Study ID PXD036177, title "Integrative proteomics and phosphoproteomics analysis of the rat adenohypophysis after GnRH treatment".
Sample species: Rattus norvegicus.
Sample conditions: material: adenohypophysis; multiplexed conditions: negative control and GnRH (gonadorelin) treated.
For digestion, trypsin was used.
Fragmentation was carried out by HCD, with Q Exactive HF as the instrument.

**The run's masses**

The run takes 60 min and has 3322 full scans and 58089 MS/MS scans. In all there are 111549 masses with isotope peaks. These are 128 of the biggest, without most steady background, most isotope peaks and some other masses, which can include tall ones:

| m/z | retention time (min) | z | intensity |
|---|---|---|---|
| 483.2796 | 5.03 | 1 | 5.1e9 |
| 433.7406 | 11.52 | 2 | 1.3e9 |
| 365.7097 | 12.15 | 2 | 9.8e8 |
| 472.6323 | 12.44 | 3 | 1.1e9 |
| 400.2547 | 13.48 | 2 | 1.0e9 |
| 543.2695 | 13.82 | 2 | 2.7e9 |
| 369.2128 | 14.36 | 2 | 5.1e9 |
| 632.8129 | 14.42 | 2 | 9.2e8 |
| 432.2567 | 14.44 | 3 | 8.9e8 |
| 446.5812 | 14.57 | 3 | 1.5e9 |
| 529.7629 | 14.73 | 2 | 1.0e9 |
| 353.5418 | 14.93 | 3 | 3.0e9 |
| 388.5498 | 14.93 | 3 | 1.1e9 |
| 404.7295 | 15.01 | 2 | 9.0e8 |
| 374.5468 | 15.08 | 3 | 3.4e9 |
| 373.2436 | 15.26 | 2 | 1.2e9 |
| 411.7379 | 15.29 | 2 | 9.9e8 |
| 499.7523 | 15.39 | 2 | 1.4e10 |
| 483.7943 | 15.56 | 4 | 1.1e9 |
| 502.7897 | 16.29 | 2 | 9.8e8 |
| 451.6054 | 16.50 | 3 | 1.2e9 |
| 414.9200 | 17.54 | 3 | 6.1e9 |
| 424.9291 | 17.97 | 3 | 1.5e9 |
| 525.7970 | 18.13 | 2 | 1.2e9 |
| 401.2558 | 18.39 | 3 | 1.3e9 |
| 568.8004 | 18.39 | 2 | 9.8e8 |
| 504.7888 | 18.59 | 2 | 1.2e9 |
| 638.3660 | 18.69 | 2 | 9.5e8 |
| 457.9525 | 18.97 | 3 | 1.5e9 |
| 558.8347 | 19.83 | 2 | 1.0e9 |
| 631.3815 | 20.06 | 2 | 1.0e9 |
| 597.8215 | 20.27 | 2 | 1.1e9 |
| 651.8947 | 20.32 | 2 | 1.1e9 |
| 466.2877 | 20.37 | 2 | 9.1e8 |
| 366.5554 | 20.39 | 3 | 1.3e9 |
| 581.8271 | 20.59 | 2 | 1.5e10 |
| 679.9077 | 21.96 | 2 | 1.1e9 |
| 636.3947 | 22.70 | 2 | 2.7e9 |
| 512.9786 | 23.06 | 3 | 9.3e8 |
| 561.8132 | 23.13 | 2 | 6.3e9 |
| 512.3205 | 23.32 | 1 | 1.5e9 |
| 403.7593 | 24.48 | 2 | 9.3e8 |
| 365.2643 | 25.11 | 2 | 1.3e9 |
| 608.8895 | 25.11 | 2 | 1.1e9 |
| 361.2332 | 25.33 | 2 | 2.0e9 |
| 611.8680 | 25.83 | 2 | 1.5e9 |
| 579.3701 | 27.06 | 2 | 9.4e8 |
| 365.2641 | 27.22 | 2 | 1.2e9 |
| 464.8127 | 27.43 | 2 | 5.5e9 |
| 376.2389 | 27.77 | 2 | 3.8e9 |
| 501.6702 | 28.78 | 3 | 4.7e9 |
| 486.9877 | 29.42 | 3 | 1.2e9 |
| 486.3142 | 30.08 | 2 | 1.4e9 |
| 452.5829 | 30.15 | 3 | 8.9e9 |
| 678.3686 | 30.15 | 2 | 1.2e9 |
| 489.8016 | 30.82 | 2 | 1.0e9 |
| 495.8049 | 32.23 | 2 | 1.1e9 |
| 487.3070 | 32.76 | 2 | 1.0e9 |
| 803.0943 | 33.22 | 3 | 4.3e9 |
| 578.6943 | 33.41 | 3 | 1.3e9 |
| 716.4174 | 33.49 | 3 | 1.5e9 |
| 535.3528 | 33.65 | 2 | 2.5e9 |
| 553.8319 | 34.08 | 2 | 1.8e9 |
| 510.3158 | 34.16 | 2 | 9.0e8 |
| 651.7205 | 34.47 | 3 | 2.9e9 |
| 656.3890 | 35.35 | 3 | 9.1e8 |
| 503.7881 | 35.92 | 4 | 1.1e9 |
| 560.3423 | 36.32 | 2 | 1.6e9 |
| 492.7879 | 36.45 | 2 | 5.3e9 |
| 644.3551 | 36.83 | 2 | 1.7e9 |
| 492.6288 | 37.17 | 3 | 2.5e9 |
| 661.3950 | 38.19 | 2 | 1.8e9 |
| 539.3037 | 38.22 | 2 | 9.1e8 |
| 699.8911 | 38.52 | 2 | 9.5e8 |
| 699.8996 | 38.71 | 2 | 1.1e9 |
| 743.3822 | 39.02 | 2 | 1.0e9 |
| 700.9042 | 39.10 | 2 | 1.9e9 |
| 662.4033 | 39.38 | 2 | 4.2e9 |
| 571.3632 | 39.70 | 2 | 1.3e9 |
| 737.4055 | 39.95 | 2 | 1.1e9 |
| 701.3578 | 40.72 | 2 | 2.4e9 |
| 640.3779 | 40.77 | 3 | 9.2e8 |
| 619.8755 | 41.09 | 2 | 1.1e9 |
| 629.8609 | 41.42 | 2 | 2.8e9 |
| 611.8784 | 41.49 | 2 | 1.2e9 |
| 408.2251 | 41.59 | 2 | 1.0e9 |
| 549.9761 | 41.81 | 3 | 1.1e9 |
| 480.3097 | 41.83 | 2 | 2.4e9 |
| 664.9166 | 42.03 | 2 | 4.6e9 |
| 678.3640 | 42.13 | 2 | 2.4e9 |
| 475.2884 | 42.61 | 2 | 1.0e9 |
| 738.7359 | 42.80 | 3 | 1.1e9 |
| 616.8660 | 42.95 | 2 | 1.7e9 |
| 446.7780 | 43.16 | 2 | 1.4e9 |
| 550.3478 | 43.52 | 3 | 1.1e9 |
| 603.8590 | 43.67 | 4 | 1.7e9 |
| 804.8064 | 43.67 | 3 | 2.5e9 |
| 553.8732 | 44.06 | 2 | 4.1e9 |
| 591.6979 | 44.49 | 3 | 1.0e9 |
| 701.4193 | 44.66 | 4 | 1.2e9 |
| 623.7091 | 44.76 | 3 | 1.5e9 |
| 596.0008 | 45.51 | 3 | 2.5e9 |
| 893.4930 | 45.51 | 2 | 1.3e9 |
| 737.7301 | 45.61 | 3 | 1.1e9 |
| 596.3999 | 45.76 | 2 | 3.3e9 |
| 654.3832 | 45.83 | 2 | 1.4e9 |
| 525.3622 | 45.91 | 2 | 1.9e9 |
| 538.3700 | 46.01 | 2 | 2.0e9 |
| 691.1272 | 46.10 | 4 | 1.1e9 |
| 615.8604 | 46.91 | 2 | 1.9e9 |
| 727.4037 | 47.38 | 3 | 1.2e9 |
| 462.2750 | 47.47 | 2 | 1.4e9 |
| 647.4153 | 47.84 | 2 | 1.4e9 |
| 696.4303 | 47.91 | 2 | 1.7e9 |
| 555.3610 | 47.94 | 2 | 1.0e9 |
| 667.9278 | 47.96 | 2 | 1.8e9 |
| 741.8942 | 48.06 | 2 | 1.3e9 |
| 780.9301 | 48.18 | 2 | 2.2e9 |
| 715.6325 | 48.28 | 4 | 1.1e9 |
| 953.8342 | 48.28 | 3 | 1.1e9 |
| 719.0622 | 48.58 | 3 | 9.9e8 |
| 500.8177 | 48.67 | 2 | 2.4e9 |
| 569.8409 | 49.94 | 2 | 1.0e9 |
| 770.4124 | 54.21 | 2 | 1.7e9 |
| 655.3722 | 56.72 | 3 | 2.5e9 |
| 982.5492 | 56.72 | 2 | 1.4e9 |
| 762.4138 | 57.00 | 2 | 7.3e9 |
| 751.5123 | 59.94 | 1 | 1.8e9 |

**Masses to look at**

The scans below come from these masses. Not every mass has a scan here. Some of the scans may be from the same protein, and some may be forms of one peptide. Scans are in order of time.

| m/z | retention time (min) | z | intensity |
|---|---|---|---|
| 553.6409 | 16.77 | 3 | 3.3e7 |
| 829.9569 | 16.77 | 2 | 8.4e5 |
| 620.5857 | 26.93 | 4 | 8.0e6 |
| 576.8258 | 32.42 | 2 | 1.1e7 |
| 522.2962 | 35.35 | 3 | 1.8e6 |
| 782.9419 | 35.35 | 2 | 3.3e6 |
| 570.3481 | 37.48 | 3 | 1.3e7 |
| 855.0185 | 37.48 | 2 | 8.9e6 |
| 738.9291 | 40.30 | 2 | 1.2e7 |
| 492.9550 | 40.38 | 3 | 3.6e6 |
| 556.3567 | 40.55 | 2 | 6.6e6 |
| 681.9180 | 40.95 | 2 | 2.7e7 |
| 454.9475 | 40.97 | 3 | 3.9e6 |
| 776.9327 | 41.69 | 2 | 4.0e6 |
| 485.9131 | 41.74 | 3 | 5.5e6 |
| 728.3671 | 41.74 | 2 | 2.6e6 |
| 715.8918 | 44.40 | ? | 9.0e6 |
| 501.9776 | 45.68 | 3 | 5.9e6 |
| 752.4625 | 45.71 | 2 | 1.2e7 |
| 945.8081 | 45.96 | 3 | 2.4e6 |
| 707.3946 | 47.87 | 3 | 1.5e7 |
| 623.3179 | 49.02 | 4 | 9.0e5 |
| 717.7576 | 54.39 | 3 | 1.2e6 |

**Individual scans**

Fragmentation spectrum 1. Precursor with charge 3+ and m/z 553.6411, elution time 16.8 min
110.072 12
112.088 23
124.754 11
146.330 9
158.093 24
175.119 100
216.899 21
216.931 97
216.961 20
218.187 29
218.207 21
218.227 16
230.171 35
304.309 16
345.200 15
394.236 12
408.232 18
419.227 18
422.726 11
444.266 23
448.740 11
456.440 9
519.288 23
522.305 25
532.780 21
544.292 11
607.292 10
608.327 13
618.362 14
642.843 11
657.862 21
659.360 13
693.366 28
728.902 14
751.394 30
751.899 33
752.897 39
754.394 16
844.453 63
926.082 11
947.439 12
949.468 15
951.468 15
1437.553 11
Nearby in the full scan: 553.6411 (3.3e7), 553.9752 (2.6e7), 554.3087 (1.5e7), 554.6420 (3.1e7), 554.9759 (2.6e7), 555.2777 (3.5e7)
Call: (+229.16)-DVTNRPEVGSTVR
Confidence: secure
Also possible: -
From: Chaperone Ric-8B (Ric8b, Q80ZG0)
Assigned peaks: 175.119 = y1 | 844.453 = y8 | 230.171 = cleaved tag | 693.366 = b11++ | 158.093 = y1-NH3 | 519.288 = y5 | 444.266 = b2 | 112.088 = R-NH3 immonium | 657.862 = y12++ | 408.232 = b5++ | 345.200 = b1 | 618.362 = y6 | 659.360 = b4 | 608.327 = y11++ | 422.726 = y8++ | 642.843 = b10++

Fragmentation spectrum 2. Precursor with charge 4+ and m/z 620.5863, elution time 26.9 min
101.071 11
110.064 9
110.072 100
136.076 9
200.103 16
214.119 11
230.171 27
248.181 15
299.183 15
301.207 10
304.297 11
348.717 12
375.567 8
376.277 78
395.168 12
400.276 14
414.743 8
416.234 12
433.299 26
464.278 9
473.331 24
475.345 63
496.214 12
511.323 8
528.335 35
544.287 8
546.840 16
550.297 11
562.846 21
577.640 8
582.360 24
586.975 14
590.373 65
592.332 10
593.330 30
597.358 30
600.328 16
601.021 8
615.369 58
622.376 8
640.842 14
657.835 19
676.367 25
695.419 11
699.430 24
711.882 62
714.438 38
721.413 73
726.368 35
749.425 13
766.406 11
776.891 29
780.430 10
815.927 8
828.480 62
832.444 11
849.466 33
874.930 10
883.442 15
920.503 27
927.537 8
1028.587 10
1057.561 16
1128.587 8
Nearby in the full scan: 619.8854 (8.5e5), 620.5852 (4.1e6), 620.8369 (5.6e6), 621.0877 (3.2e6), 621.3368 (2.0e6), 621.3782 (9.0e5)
Call: (+229.16)-AVQSVNVTHDAAHAQMDVK(+229.16)
Confidence: secure
Also possible: -
From: Small G protein signaling modulator 3 (Sgsm3, Q6P6R7)
Assigned peaks: 110.072 = H immonium | 376.277 = y1 | 721.413 = y4 | 590.373 = y3 | 475.345 = y2 | 711.882 = b12++ | 828.480 = b6 | 615.369 = b4 | 714.438 = b5 | 726.368 = y11++ | 528.335 = b3 | 849.466 = y5 | 597.358 = b4-H2O | 776.891 = y12++ | 920.503 = y6 | 230.171 = cleaved tag | 676.367 = b11++ | 657.835 = y10++ | 600.328 = y9++ | 200.103 = int(AQ) | 1057.561 = y7 | 883.442 = y14++ | 640.842 = b10++ | 400.276 = b2 | 586.975 = b15+++ | 395.168 = int(HDAA) | 416.234 = y5-H2O++ | 101.071 = Q immonium | 832.444 = y5-NH3 | 214.119 = int(VN) | 301.207 = b1 | 874.930 = y14-NH3++ | 1028.587 = b8 | 927.537 = b7 | 544.287 = b14+++ | 1128.587 = y8 | 815.927 = b14++

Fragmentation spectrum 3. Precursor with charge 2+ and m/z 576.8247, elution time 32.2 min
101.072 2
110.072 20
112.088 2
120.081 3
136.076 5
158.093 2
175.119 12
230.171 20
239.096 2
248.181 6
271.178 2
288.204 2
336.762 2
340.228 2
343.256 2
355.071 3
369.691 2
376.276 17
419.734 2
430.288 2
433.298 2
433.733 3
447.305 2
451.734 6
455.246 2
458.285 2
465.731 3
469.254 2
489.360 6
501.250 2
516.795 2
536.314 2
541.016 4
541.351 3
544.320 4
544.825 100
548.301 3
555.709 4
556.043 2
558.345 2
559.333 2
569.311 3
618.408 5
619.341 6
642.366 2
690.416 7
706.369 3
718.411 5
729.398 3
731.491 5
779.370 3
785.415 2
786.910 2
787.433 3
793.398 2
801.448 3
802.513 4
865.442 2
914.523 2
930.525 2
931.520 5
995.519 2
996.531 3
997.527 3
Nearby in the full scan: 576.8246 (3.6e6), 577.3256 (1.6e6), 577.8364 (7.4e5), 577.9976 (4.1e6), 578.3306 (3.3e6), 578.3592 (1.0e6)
Call: (+229.16)-GFNAVM(+15.99)IR
Confidence: probable
Also possible: -
From: Mitochondrial carnitine/acylcarnitine carrier protein (Slc25a20, P97521)
Assigned peaks: 544.825 = parent-CH4SO++ | 230.171 = cleaved tag | 175.119 = y1 | 690.416 = a5 | 619.341 = b4 | 718.411 = b5 | 120.081 = F immonium | 801.448 = b6-CH4SO | 433.733 = y7++ | 548.301 = b3 | 865.442 = b6 | 158.093 = y1-NH3 | 271.178 = y2-NH3 | 112.088 = R-NH3 immonium | 288.204 = y2

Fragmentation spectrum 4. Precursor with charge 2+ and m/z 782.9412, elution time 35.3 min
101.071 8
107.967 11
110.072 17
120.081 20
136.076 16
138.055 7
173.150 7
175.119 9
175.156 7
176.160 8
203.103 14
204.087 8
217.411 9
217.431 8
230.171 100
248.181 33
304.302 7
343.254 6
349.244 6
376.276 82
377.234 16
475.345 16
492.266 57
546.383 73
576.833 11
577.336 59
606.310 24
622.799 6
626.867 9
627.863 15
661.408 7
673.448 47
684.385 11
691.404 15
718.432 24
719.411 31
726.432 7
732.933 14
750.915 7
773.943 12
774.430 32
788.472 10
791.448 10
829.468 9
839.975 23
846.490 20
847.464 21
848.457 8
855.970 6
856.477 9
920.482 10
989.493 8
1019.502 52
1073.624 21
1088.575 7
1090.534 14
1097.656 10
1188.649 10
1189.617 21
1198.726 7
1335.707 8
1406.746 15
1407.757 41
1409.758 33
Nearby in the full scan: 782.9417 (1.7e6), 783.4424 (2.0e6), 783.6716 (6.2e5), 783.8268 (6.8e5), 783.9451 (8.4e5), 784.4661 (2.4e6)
Call: (+229.16)-FDNIQGDAVK(+229.16)
Confidence: secure
Also possible: -
From: Trafficking protein particle complex subunit 12 (Trappc12, D3ZE49)
Assigned peaks: 230.171 = cleaved tag | 376.276 = y1 | 546.383 = y3 | 492.266 = b2 | 1019.502 = b7 | 774.430 = parent-NH3++ | 606.310 = b3 | 718.432 = y5 | 1073.624 = y8 | 1189.617 = b9 | 120.081 = F immonium | 846.490 = y6 | 475.345 = y2 | 1090.534 = b8 | 773.943 = parent-H2O++ | 1188.649 = y9 | 829.468 = y6-NH3 | 101.071 = Q immonium | 661.408 = y4 | 349.244 = a1

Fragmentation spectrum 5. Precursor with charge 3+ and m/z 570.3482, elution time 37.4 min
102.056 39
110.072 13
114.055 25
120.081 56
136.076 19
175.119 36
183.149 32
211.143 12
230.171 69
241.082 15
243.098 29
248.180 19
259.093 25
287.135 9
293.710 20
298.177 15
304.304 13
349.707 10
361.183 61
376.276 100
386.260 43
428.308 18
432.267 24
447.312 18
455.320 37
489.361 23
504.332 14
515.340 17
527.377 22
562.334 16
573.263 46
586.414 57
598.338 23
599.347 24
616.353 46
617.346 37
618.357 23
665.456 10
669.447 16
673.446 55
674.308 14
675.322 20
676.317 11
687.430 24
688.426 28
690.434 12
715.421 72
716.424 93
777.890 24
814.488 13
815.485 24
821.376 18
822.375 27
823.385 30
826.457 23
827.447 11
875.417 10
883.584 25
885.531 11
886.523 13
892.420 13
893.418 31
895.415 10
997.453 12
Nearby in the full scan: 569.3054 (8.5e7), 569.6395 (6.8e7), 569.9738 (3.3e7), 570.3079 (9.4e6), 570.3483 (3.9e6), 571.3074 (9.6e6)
Call: (+42.01)-AEEPK(+229.16)PISPLK(+229.16)
Confidence: secure
Also possible: -
From: Mitochondrial carnitine/acylcarnitine carrier protein (Slc25a20, P97521)
Assigned peaks: 376.276 = y1 | 230.171 = cleaved tag | 586.414 = y3 | 673.446 = y4 | 102.056 = E immonium | 243.098 = b2 | 883.584 = y6 | 114.055 = b1 | 826.457 = b5 | 489.361 = y2 | 293.710 = y3++ | 669.447 = y8++ | 298.177 = int(PIS) | 665.456 = int(PK(+229.16)PI)
Probable co-eluting peptide: (+229.16)-TTPSVVAFTPDGER (3+, m/z 569.30): 175.119 = y1 | 361.183 = y3 | 432.267 = b2 | 573.263 = y5 | 616.353 = b4 | 674.308 = y6 | 715.421 = b5 | 814.488 = b6 | 821.376 = y7 | 885.531 = b7 | 892.420 = y8

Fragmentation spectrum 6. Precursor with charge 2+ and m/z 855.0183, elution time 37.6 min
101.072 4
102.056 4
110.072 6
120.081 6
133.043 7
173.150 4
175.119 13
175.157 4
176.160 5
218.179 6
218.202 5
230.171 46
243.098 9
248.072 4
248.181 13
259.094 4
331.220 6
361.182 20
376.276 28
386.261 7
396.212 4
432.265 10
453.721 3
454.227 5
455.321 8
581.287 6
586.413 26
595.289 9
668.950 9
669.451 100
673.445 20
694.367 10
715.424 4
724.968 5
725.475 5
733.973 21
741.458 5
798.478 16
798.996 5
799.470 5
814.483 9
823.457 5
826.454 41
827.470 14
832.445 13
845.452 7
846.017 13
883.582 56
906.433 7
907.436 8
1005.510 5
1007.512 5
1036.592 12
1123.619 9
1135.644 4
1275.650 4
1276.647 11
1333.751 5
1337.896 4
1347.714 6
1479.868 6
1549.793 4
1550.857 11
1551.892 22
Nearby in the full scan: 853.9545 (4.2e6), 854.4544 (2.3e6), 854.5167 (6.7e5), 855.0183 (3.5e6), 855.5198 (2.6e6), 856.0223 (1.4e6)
Same neutral mass as scan 5, at another charge and at about the same time. Recurring here: scan 5's b2, b5, y1, y3, y4, y6 and y8++.
Call: (+42.01)-AEEPK(+229.16)PISPLK(+229.16)
Confidence: secure
Also possible: -
From: Mitochondrial carnitine/acylcarnitine carrier protein (Slc25a20, P97521)
Assigned peaks: 669.451 = y8++ | 883.582 = y6 | 230.171 = cleaved tag | 826.454 = b5 | 376.276 = y1 | 586.413 = y3 | 733.973 = y9++ | 673.445 = y4 | 846.017 = parent-H2O++ | 1036.592 = b7 | 243.098 = b2 | 1123.619 = b8 | 455.321 = int(PK(+229.16)) | 1333.751 = b10 | 725.475 = y9-H2O++ isotope | 724.968 = y9-H2O++ | 1337.896 = y8 | 259.094 = int(EE) | 102.056 = E immonium

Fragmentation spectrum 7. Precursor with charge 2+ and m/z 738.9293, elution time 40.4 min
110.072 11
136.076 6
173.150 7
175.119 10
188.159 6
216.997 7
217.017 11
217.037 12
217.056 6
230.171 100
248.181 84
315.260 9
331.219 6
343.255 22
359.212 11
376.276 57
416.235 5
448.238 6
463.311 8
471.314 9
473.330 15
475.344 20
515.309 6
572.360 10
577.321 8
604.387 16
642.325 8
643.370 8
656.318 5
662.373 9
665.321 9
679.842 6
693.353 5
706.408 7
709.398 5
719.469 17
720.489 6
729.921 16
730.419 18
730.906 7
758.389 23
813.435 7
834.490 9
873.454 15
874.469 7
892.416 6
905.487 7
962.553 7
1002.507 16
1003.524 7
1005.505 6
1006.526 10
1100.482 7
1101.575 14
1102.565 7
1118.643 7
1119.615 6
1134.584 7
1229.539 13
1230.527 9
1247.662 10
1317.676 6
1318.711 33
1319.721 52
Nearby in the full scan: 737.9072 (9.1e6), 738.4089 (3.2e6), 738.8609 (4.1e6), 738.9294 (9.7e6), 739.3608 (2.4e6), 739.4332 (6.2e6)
Call: (+229.16)-EGVQDMLVK(+229.16)
Confidence: probable
Also possible: -
From: Small G protein signaling modulator 3 (Sgsm3, Q6P6R7)
Assigned peaks: 230.171 = cleaved tag | 376.276 = y1 | 758.389 = b5 | 475.344 = y2 | 730.419 = parent-NH3++ | 719.469 = y4 | 729.921 = parent-H2O++ | 1002.507 = b7 | 1101.575 = b8 | 359.212 = b1 | 834.490 = y5 | 1118.643 = y8 | 962.553 = y6 | 331.219 = a1 | 515.309 = b3 | 416.235 = b2

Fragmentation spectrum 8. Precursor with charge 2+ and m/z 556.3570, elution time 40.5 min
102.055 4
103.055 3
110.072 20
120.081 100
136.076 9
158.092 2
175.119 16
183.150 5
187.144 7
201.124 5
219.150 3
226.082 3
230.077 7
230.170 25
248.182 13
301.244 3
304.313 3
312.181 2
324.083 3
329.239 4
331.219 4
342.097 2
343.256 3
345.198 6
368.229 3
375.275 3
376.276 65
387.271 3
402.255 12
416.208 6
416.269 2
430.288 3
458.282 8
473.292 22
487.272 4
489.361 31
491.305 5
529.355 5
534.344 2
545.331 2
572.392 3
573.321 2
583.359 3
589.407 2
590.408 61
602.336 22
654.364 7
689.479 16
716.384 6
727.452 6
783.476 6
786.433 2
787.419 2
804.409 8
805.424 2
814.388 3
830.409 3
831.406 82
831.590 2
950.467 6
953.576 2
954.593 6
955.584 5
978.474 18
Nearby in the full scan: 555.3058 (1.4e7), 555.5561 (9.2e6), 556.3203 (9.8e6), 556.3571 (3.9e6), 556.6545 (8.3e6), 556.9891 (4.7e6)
Call: (+229.16)-VSLPTPLR
Confidence: probable
Also possible: -
From: 8-oxo-dGDP phosphatase NUDT18 (Nudt18, Q641Y7)
Assigned peaks: 230.170 = cleaved tag | 175.119 = y1 | 727.452 = b5 | 783.476 = y7 | 529.355 = b3 | 329.239 = b1 | 368.229 = y3-NH3 | 301.244 = a1 | 583.359 = y5 | 416.269 = b2 | 158.092 = y1-NH3
Probable co-eluting peptide: (+229.16)-TAAENDFVTLK(+229.16) (3+, m/z 556.32): 376.276 = y1 | 402.255 = b2 | 473.292 = b3 | 489.361 = y2 | 590.408 = y3 | 602.336 = b4 | 689.479 = y4 | 716.384 = b5 | 831.406 = b6 | 978.474 = b7

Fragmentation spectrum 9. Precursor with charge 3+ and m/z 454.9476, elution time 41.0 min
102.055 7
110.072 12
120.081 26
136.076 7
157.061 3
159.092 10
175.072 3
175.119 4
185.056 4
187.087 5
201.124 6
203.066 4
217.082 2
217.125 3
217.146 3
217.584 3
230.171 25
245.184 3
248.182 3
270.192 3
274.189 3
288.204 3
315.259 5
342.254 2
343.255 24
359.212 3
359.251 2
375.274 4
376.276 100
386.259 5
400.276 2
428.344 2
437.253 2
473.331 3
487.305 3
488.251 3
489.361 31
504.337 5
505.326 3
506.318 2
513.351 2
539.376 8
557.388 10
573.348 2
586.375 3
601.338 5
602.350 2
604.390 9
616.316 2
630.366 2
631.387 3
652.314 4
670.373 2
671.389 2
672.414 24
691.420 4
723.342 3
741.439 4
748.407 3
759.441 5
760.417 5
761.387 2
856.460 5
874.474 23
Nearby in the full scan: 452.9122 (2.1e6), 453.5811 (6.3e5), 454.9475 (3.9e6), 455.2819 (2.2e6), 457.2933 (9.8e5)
Call: (+229.16)-LLTDSDLK(+229.16)
Confidence: secure
Also possible: -
From: Protein associated with LIN7 2, MAGUK p55 family member (Pals2, B5DFE0)
Assigned peaks: 376.276 = y1 | 489.361 = y2 | 230.171 = cleaved tag | 672.414 = b4 | 343.255 = b1 | 874.474 = b6 | 557.388 = b3 | 604.390 = y3 | 539.376 = b3-H2O | 856.460 = b6-H2O | 315.259 = a1 | 759.441 = b5 | 741.439 = b5-H2O | 203.066 = int(DS) | 185.056 = int(DS-H2O) | 691.420 = y4 | 586.375 = y3-H2O | 175.072 = int(DS-CO) | 245.184 = y2++ | 428.344 = a2 | 217.082 = int(TD) | 359.251 = y1-NH3

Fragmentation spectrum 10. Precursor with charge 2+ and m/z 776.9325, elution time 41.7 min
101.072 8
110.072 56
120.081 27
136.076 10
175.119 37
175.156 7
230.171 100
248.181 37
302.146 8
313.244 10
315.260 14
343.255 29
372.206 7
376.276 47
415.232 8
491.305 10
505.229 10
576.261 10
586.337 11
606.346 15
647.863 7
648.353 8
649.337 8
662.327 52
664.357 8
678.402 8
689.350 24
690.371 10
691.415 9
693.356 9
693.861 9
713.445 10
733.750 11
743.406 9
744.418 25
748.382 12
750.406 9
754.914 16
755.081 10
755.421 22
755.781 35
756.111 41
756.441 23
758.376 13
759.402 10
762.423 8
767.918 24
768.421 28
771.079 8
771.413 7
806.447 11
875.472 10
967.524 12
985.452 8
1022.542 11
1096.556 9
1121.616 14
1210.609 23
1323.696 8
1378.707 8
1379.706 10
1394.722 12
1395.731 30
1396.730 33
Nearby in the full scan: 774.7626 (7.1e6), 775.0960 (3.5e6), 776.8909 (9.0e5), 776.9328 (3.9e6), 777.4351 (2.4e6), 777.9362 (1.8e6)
Call: (+229.16)-LNESTTFVLGSR
Confidence: secure
Also possible: -
From: Deoxynucleotidyltransferase terminal-interacting protein 1 (Dnttip1, Q91Y53)
Assigned peaks: 230.171 = cleaved tag | 175.119 = y1 | 343.255 = b1 | 768.421 = parent-NH3++ | 120.081 = F immonium | 767.918 = parent-H2O++ | 1210.609 = y11 | 1121.616 = b8 | 315.260 = a1 | 967.524 = y9 | 586.337 = b3 | 1022.542 = b7 | 875.472 = b6 | 1096.556 = y10 | 415.232 = y4-NH3 | 678.402 = y6 | 302.146 = y3-NH3 | 762.423 = y7-NH3

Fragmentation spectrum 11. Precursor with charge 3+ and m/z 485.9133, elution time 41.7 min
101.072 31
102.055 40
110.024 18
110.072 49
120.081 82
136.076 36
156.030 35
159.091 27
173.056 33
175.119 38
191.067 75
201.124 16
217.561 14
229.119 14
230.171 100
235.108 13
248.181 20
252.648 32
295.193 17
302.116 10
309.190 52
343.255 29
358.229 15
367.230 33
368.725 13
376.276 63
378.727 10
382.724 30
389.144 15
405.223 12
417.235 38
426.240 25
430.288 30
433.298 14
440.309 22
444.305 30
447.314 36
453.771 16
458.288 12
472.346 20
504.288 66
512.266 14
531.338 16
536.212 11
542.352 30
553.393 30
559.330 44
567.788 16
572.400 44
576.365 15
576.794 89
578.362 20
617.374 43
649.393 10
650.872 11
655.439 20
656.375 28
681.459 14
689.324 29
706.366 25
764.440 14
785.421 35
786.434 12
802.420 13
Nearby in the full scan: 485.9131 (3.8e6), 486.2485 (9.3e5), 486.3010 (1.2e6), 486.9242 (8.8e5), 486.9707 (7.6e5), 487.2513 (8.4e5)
Call: (+229.16)-HHLFSWDIDG
Confidence: secure
Also possible: -
From: Small G protein signaling modulator 3 (Sgsm3, Q6P6R7)
Assigned peaks: 230.171 = cleaved tag | 576.794 = b7++ | 120.081 = F immonium | 191.067 = y2 | 504.288 = b2 | 309.190 = b3++ | 110.072 = H immonium | 617.374 = b3 | 417.235 = b5-H2O++ | 173.056 = y2-H2O | 367.230 = b1 | 252.648 = b2++ | 382.724 = b4++ | 159.091 = W immonium | 426.240 = b5++ | 567.788 = b7-H2O++ | 389.144 = int(SWD) | 764.440 = b4 | 536.212 = int(FSWD)

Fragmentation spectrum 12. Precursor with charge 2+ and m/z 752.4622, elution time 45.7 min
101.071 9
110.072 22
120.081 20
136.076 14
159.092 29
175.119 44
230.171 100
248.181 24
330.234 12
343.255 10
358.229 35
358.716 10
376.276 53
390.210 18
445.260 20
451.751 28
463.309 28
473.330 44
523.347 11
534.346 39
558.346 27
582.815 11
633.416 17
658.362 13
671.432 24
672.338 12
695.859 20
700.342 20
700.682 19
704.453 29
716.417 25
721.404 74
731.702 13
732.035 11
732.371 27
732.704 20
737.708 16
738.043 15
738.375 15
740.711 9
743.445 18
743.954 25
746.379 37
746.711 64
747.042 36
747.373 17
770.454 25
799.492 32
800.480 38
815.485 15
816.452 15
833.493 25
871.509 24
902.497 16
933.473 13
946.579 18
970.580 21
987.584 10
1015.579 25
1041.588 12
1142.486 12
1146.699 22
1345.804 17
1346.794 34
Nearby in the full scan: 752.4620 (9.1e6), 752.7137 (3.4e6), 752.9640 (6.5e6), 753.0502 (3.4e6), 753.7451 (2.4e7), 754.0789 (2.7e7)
Call: (+229.16)-QSLLEAVASK(+229.16)
Confidence: secure
Also possible: -
From: Trafficking protein particle complex subunit 12 (Trappc12, D3ZE49)
Assigned peaks: 230.171 = cleaved tag | 376.276 = y1 | 534.346 = y3 | 800.480 = b5 | 358.229 = b1 | 704.453 = y5 | 463.309 = y2 | 558.346 = b3 | 743.954 = parent-NH3++ | 833.493 = y6 | 871.509 = b6 | 671.432 = b4 | 1146.699 = y9 | 970.580 = b7 | 445.260 = b2 | 946.579 = y7 | 633.416 = y4 | 815.485 = y6-H2O | 330.234 = a1 | 101.071 = Q immonium

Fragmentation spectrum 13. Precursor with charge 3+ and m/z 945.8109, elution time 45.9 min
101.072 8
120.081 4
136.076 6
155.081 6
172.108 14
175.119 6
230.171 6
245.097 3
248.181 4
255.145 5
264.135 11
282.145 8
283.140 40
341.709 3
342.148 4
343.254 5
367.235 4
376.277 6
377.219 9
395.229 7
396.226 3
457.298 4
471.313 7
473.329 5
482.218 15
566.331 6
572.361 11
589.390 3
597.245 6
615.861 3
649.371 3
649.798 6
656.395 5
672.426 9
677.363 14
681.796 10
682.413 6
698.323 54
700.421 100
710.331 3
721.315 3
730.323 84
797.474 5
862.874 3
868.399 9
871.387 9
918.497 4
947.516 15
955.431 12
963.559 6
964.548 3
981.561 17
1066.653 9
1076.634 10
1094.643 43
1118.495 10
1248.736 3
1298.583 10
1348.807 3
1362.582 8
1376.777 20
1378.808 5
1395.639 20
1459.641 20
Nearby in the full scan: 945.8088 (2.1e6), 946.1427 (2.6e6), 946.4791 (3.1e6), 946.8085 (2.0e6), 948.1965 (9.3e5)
Call: (+229.16)-LQTQPPSLPGQPPM(+15.99)YSGTIDC(+57.02)FR
Confidence: secure
Also possible: -
From: Mitochondrial carnitine/acylcarnitine carrier protein (Slc25a20, P97521)
Assigned peaks: 700.421 = b4 | 730.323 = y12++ | 698.323 = y12-CH4SO++ | 1094.643 = b8 | 283.140 = int(PGQ) | 1376.777 = b11 | 1459.641 = y12 | 1395.639 = y12-CH4SO | 981.561 = b7 | 482.218 = y3 | 955.431 = y8 | 572.361 = b3 | 264.135 = int(PPS-H2O) | 681.796 = y11++ | 1076.634 = b8-H2O | 1298.583 = y11-CH4SO | 1118.495 = y9 | 871.387 = y15++ | 1066.653 = a8 | 868.399 = y7 | 672.426 = a4 | 101.072 = Q immonium | 282.145 = int(PPS) | 1362.582 = y11 | 395.229 = int(PPSL) | 471.313 = b2 | 230.171 = cleaved tag | 155.081 = int(PG) | 682.413 = b4-H2O | 597.245 = y4 | 649.798 = y11-CH4SO++ | 136.076 = Y immonium | 175.119 = y1 | 343.254 = b1 | 797.474 = b5 | 120.081 = F immonium | 342.148 = int(PPM(+15.99)) | 396.226 = int(LPGQ) | 710.331 = y5 | 862.874 = y15-NH3++ | 245.097 = int(PM(+15.99)) | 721.315 = y12-H2O++

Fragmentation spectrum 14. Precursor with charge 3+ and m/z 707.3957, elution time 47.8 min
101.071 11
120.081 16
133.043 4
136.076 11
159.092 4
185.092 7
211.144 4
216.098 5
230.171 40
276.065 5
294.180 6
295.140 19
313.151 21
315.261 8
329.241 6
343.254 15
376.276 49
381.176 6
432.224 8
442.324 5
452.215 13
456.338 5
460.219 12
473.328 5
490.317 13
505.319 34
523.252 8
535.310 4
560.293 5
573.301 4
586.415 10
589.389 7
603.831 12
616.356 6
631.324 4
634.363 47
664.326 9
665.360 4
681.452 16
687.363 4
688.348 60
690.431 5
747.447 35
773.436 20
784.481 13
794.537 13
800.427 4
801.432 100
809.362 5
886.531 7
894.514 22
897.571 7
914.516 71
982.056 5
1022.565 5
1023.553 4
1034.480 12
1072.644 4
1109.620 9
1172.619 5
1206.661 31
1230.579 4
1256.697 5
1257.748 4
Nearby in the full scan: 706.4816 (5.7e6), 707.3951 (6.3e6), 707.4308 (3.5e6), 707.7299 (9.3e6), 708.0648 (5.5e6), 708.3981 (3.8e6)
Call: (+229.16)-EGGSAGLIPSQFLEEK(+229.16)
Confidence: secure
Also possible: -
From: Protein associated with LIN7 2, MAGUK p55 family member (Pals2, B5DFE0)
Assigned peaks: 801.432 = b7 | 914.516 = b8 | 688.348 = b6 | 376.276 = y1 | 634.363 = y3 | 230.171 = cleaved tag | 747.447 = y4 | 505.319 = y2 | 1206.661 = y8 | 894.514 = y5 | 313.151 = int(PSQ) | 773.436 = a7 | 295.140 = int(PSQ-H2O) | 120.081 = F immonium | 460.219 = int(PSQF) | 603.831 = y8++ | 101.071 = Q immonium | 185.092 = int(PS) | 616.356 = y3-H2O | 560.293 = b4 | 216.098 = int(SQ) | 1022.565 = y6 | 211.144 = int(IP) | 573.301 = int(PSQFL) | 631.324 = b5

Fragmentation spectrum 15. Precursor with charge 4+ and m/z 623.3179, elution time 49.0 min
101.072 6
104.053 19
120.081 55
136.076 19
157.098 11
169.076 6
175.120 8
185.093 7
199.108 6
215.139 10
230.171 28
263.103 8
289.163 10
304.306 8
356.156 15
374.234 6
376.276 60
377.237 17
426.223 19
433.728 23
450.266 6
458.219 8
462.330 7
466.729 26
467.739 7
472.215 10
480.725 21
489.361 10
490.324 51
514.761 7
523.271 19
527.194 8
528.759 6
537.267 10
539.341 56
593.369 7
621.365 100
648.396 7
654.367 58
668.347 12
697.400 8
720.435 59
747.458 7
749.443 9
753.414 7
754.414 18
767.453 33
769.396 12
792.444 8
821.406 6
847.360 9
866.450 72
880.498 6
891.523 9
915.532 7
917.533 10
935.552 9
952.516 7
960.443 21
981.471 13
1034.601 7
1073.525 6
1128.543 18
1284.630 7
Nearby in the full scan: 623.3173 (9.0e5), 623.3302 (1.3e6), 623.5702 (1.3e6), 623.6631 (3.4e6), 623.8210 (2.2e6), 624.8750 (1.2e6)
Call: (+229.16)-FIMVPSGNMGVFDPTEIHNR
Confidence: secure
Also possible: -
From: Similar to Protein HSPC163 (Predicted), isoform CRA_b (RGD1559740_predicted, A6JGJ4)
Assigned peaks: 621.365 = b3 | 866.450 = y7 | 720.435 = b4 | 120.081 = F immonium | 490.324 = b2 | 230.171 = cleaved tag | 433.728 = y7++ | 426.223 = y3 | 104.053 = M immonium | 1128.543 = y9 | 377.237 = b1 | 356.156 = int(PSGN) | 981.471 = y8 | 668.347 = y5 | 769.396 = y6 | 157.098 = int(GV) | 289.163 = y2 | 175.120 = y1 | 263.103 = int(FD) | 185.093 = int(PS) | 1284.630 = y11 | 593.369 = a3 | 462.330 = a2 | 199.108 = int(PT)

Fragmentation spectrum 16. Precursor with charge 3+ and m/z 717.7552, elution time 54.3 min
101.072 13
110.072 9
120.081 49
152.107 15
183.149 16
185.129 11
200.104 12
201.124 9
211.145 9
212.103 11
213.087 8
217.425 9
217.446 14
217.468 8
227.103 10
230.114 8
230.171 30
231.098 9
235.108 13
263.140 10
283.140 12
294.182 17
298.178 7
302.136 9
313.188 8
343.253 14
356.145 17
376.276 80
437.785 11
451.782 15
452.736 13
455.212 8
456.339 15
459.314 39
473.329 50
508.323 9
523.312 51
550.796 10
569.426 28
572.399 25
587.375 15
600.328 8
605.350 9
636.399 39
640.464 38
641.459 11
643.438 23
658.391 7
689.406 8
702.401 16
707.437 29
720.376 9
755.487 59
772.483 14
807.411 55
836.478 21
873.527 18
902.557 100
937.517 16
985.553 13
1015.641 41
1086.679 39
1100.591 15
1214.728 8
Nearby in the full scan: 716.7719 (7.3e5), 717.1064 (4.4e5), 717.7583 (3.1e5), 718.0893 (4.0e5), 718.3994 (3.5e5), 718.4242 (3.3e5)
Call: (+229.16)-ILLAN(+0.98)FLAQTEALM(+15.99)K(+229.16)
Confidence: secure
Also possible: -
From: Glucose-6-phosphate isomerase (Gpi, Q6P6V0)
Assigned peaks: 902.557 = b6 | 376.276 = y1 | 755.487 = b5 | 523.312 = y2 | 120.081 = F immonium | 1015.641 = b7 | 459.314 = y2-CH4SO | 636.399 = y3 | 1086.679 = b8 | 640.464 = b4 | 230.171 = cleaved tag | 707.437 = y4 | 569.426 = b3 | 572.399 = y3-CH4SO | 643.438 = y4-CH4SO | 836.478 = y5 | 873.527 = y6-CH4SO | 937.517 = y6 | 456.339 = b2 | 343.253 = b1 | 772.483 = y5-CH4SO | 101.072 = Q immonium | 200.104 = int(AQ) | 212.103 = int(QT-H2O) | 185.129 = int(LA) | 231.098 = int(TE) | 302.136 = int(TEA) | 1214.728 = b9 | 213.087 = int(TE-H2O) | 230.114 = int(QT) | 313.188 = int(LAQ)

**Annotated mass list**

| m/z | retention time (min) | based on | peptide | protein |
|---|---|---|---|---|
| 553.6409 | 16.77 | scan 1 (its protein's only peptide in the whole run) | (+229.16)-DVTNRPEVGSTVR | Ric8b (rests on one peptide) |
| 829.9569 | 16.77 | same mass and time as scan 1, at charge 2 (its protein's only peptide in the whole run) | (+229.16)-DVTNRPEVGSTVR | Ric8b (rests on one peptide) |
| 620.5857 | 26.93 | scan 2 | (+229.16)-AVQSVNVTHDAAHAQMDVK(+229.16) | Sgsm3 |
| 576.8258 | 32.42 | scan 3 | (+229.16)-GFNAVM(+15.99)IR | Slc25a20 |
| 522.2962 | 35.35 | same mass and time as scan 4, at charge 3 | (+229.16)-FDNIQGDAVK(+229.16) | Trappc12 |
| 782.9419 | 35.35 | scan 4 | (+229.16)-FDNIQGDAVK(+229.16) | Trappc12 |
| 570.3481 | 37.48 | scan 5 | (+42.01)-AEEPK(+229.16)PISPLK(+229.16) | Slc25a20 |
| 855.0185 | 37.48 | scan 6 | (+42.01)-AEEPK(+229.16)PISPLK(+229.16) | Slc25a20 |
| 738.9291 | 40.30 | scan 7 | (+229.16)-EGVQDMLVK(+229.16) | Sgsm3 |
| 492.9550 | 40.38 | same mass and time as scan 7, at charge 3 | (+229.16)-EGVQDMLVK(+229.16) | Sgsm3 |
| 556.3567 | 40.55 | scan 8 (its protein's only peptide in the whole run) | (+229.16)-VSLPTPLR | Nudt18 (rests on one peptide) |
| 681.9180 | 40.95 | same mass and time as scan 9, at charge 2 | (+229.16)-LLTDSDLK(+229.16) | Pals2 |
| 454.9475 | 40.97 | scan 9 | (+229.16)-LLTDSDLK(+229.16) | Pals2 |
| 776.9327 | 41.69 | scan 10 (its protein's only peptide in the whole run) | (+229.16)-LNESTTFVLGSR | Dnttip1 (rests on one peptide) |
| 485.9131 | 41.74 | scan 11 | (+229.16)-HHLFSWDIDG | Sgsm3 |
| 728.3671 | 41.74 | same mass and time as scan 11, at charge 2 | (+229.16)-HHLFSWDIDG | Sgsm3 |
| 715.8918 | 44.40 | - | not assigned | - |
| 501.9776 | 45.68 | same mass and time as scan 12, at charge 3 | (+229.16)-QSLLEAVASK(+229.16) | Trappc12 |
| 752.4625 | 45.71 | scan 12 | (+229.16)-QSLLEAVASK(+229.16) | Trappc12 |
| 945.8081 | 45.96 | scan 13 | (+229.16)-LQTQPPSLPGQPPM(+15.99)YSGTIDC(+57.02)FR | Slc25a20 |
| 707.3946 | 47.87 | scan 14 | (+229.16)-EGGSAGLIPSQFLEEK(+229.16) | Pals2 |
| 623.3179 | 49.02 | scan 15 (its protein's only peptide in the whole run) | (+229.16)-FIMVPSGNMGVFDPTEIHNR | Similar to Protein HSPC163 (Predicted), isoform CRA_b (A6JGJ4) (rests on one peptide) |
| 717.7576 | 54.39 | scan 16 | (+229.16)-ILLAN(+0.98)FLAQTEALM(+15.99)K(+229.16) | Gpi |

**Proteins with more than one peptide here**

- Scans 2, 7 and 11: 3 peptides of Small G protein signaling modulator 3 (Sgsm3, Q6P6R7). These scans cover residues 634-652 and 731-749 of its 749 residues.
- Scans 3, 5, 6 and 13: 3 peptides of Mitochondrial carnitine/acylcarnitine carrier protein (Slc25a20, P97521). These scans cover residues 2-12, 38-60 and 268-275 of its 301 residues.
- Scans 4 and 12: 2 peptides of Trafficking protein particle complex subunit 12 (Trappc12, D3ZE49). These scans cover residues 407-416 and 776-785 of its 798 residues.
- Scans 9 and 14: 2 peptides of Protein associated with LIN7 2, MAGUK p55 family member (Pals2, B5DFE0). These scans cover residues 293-308 and 506-513 of its 566 residues.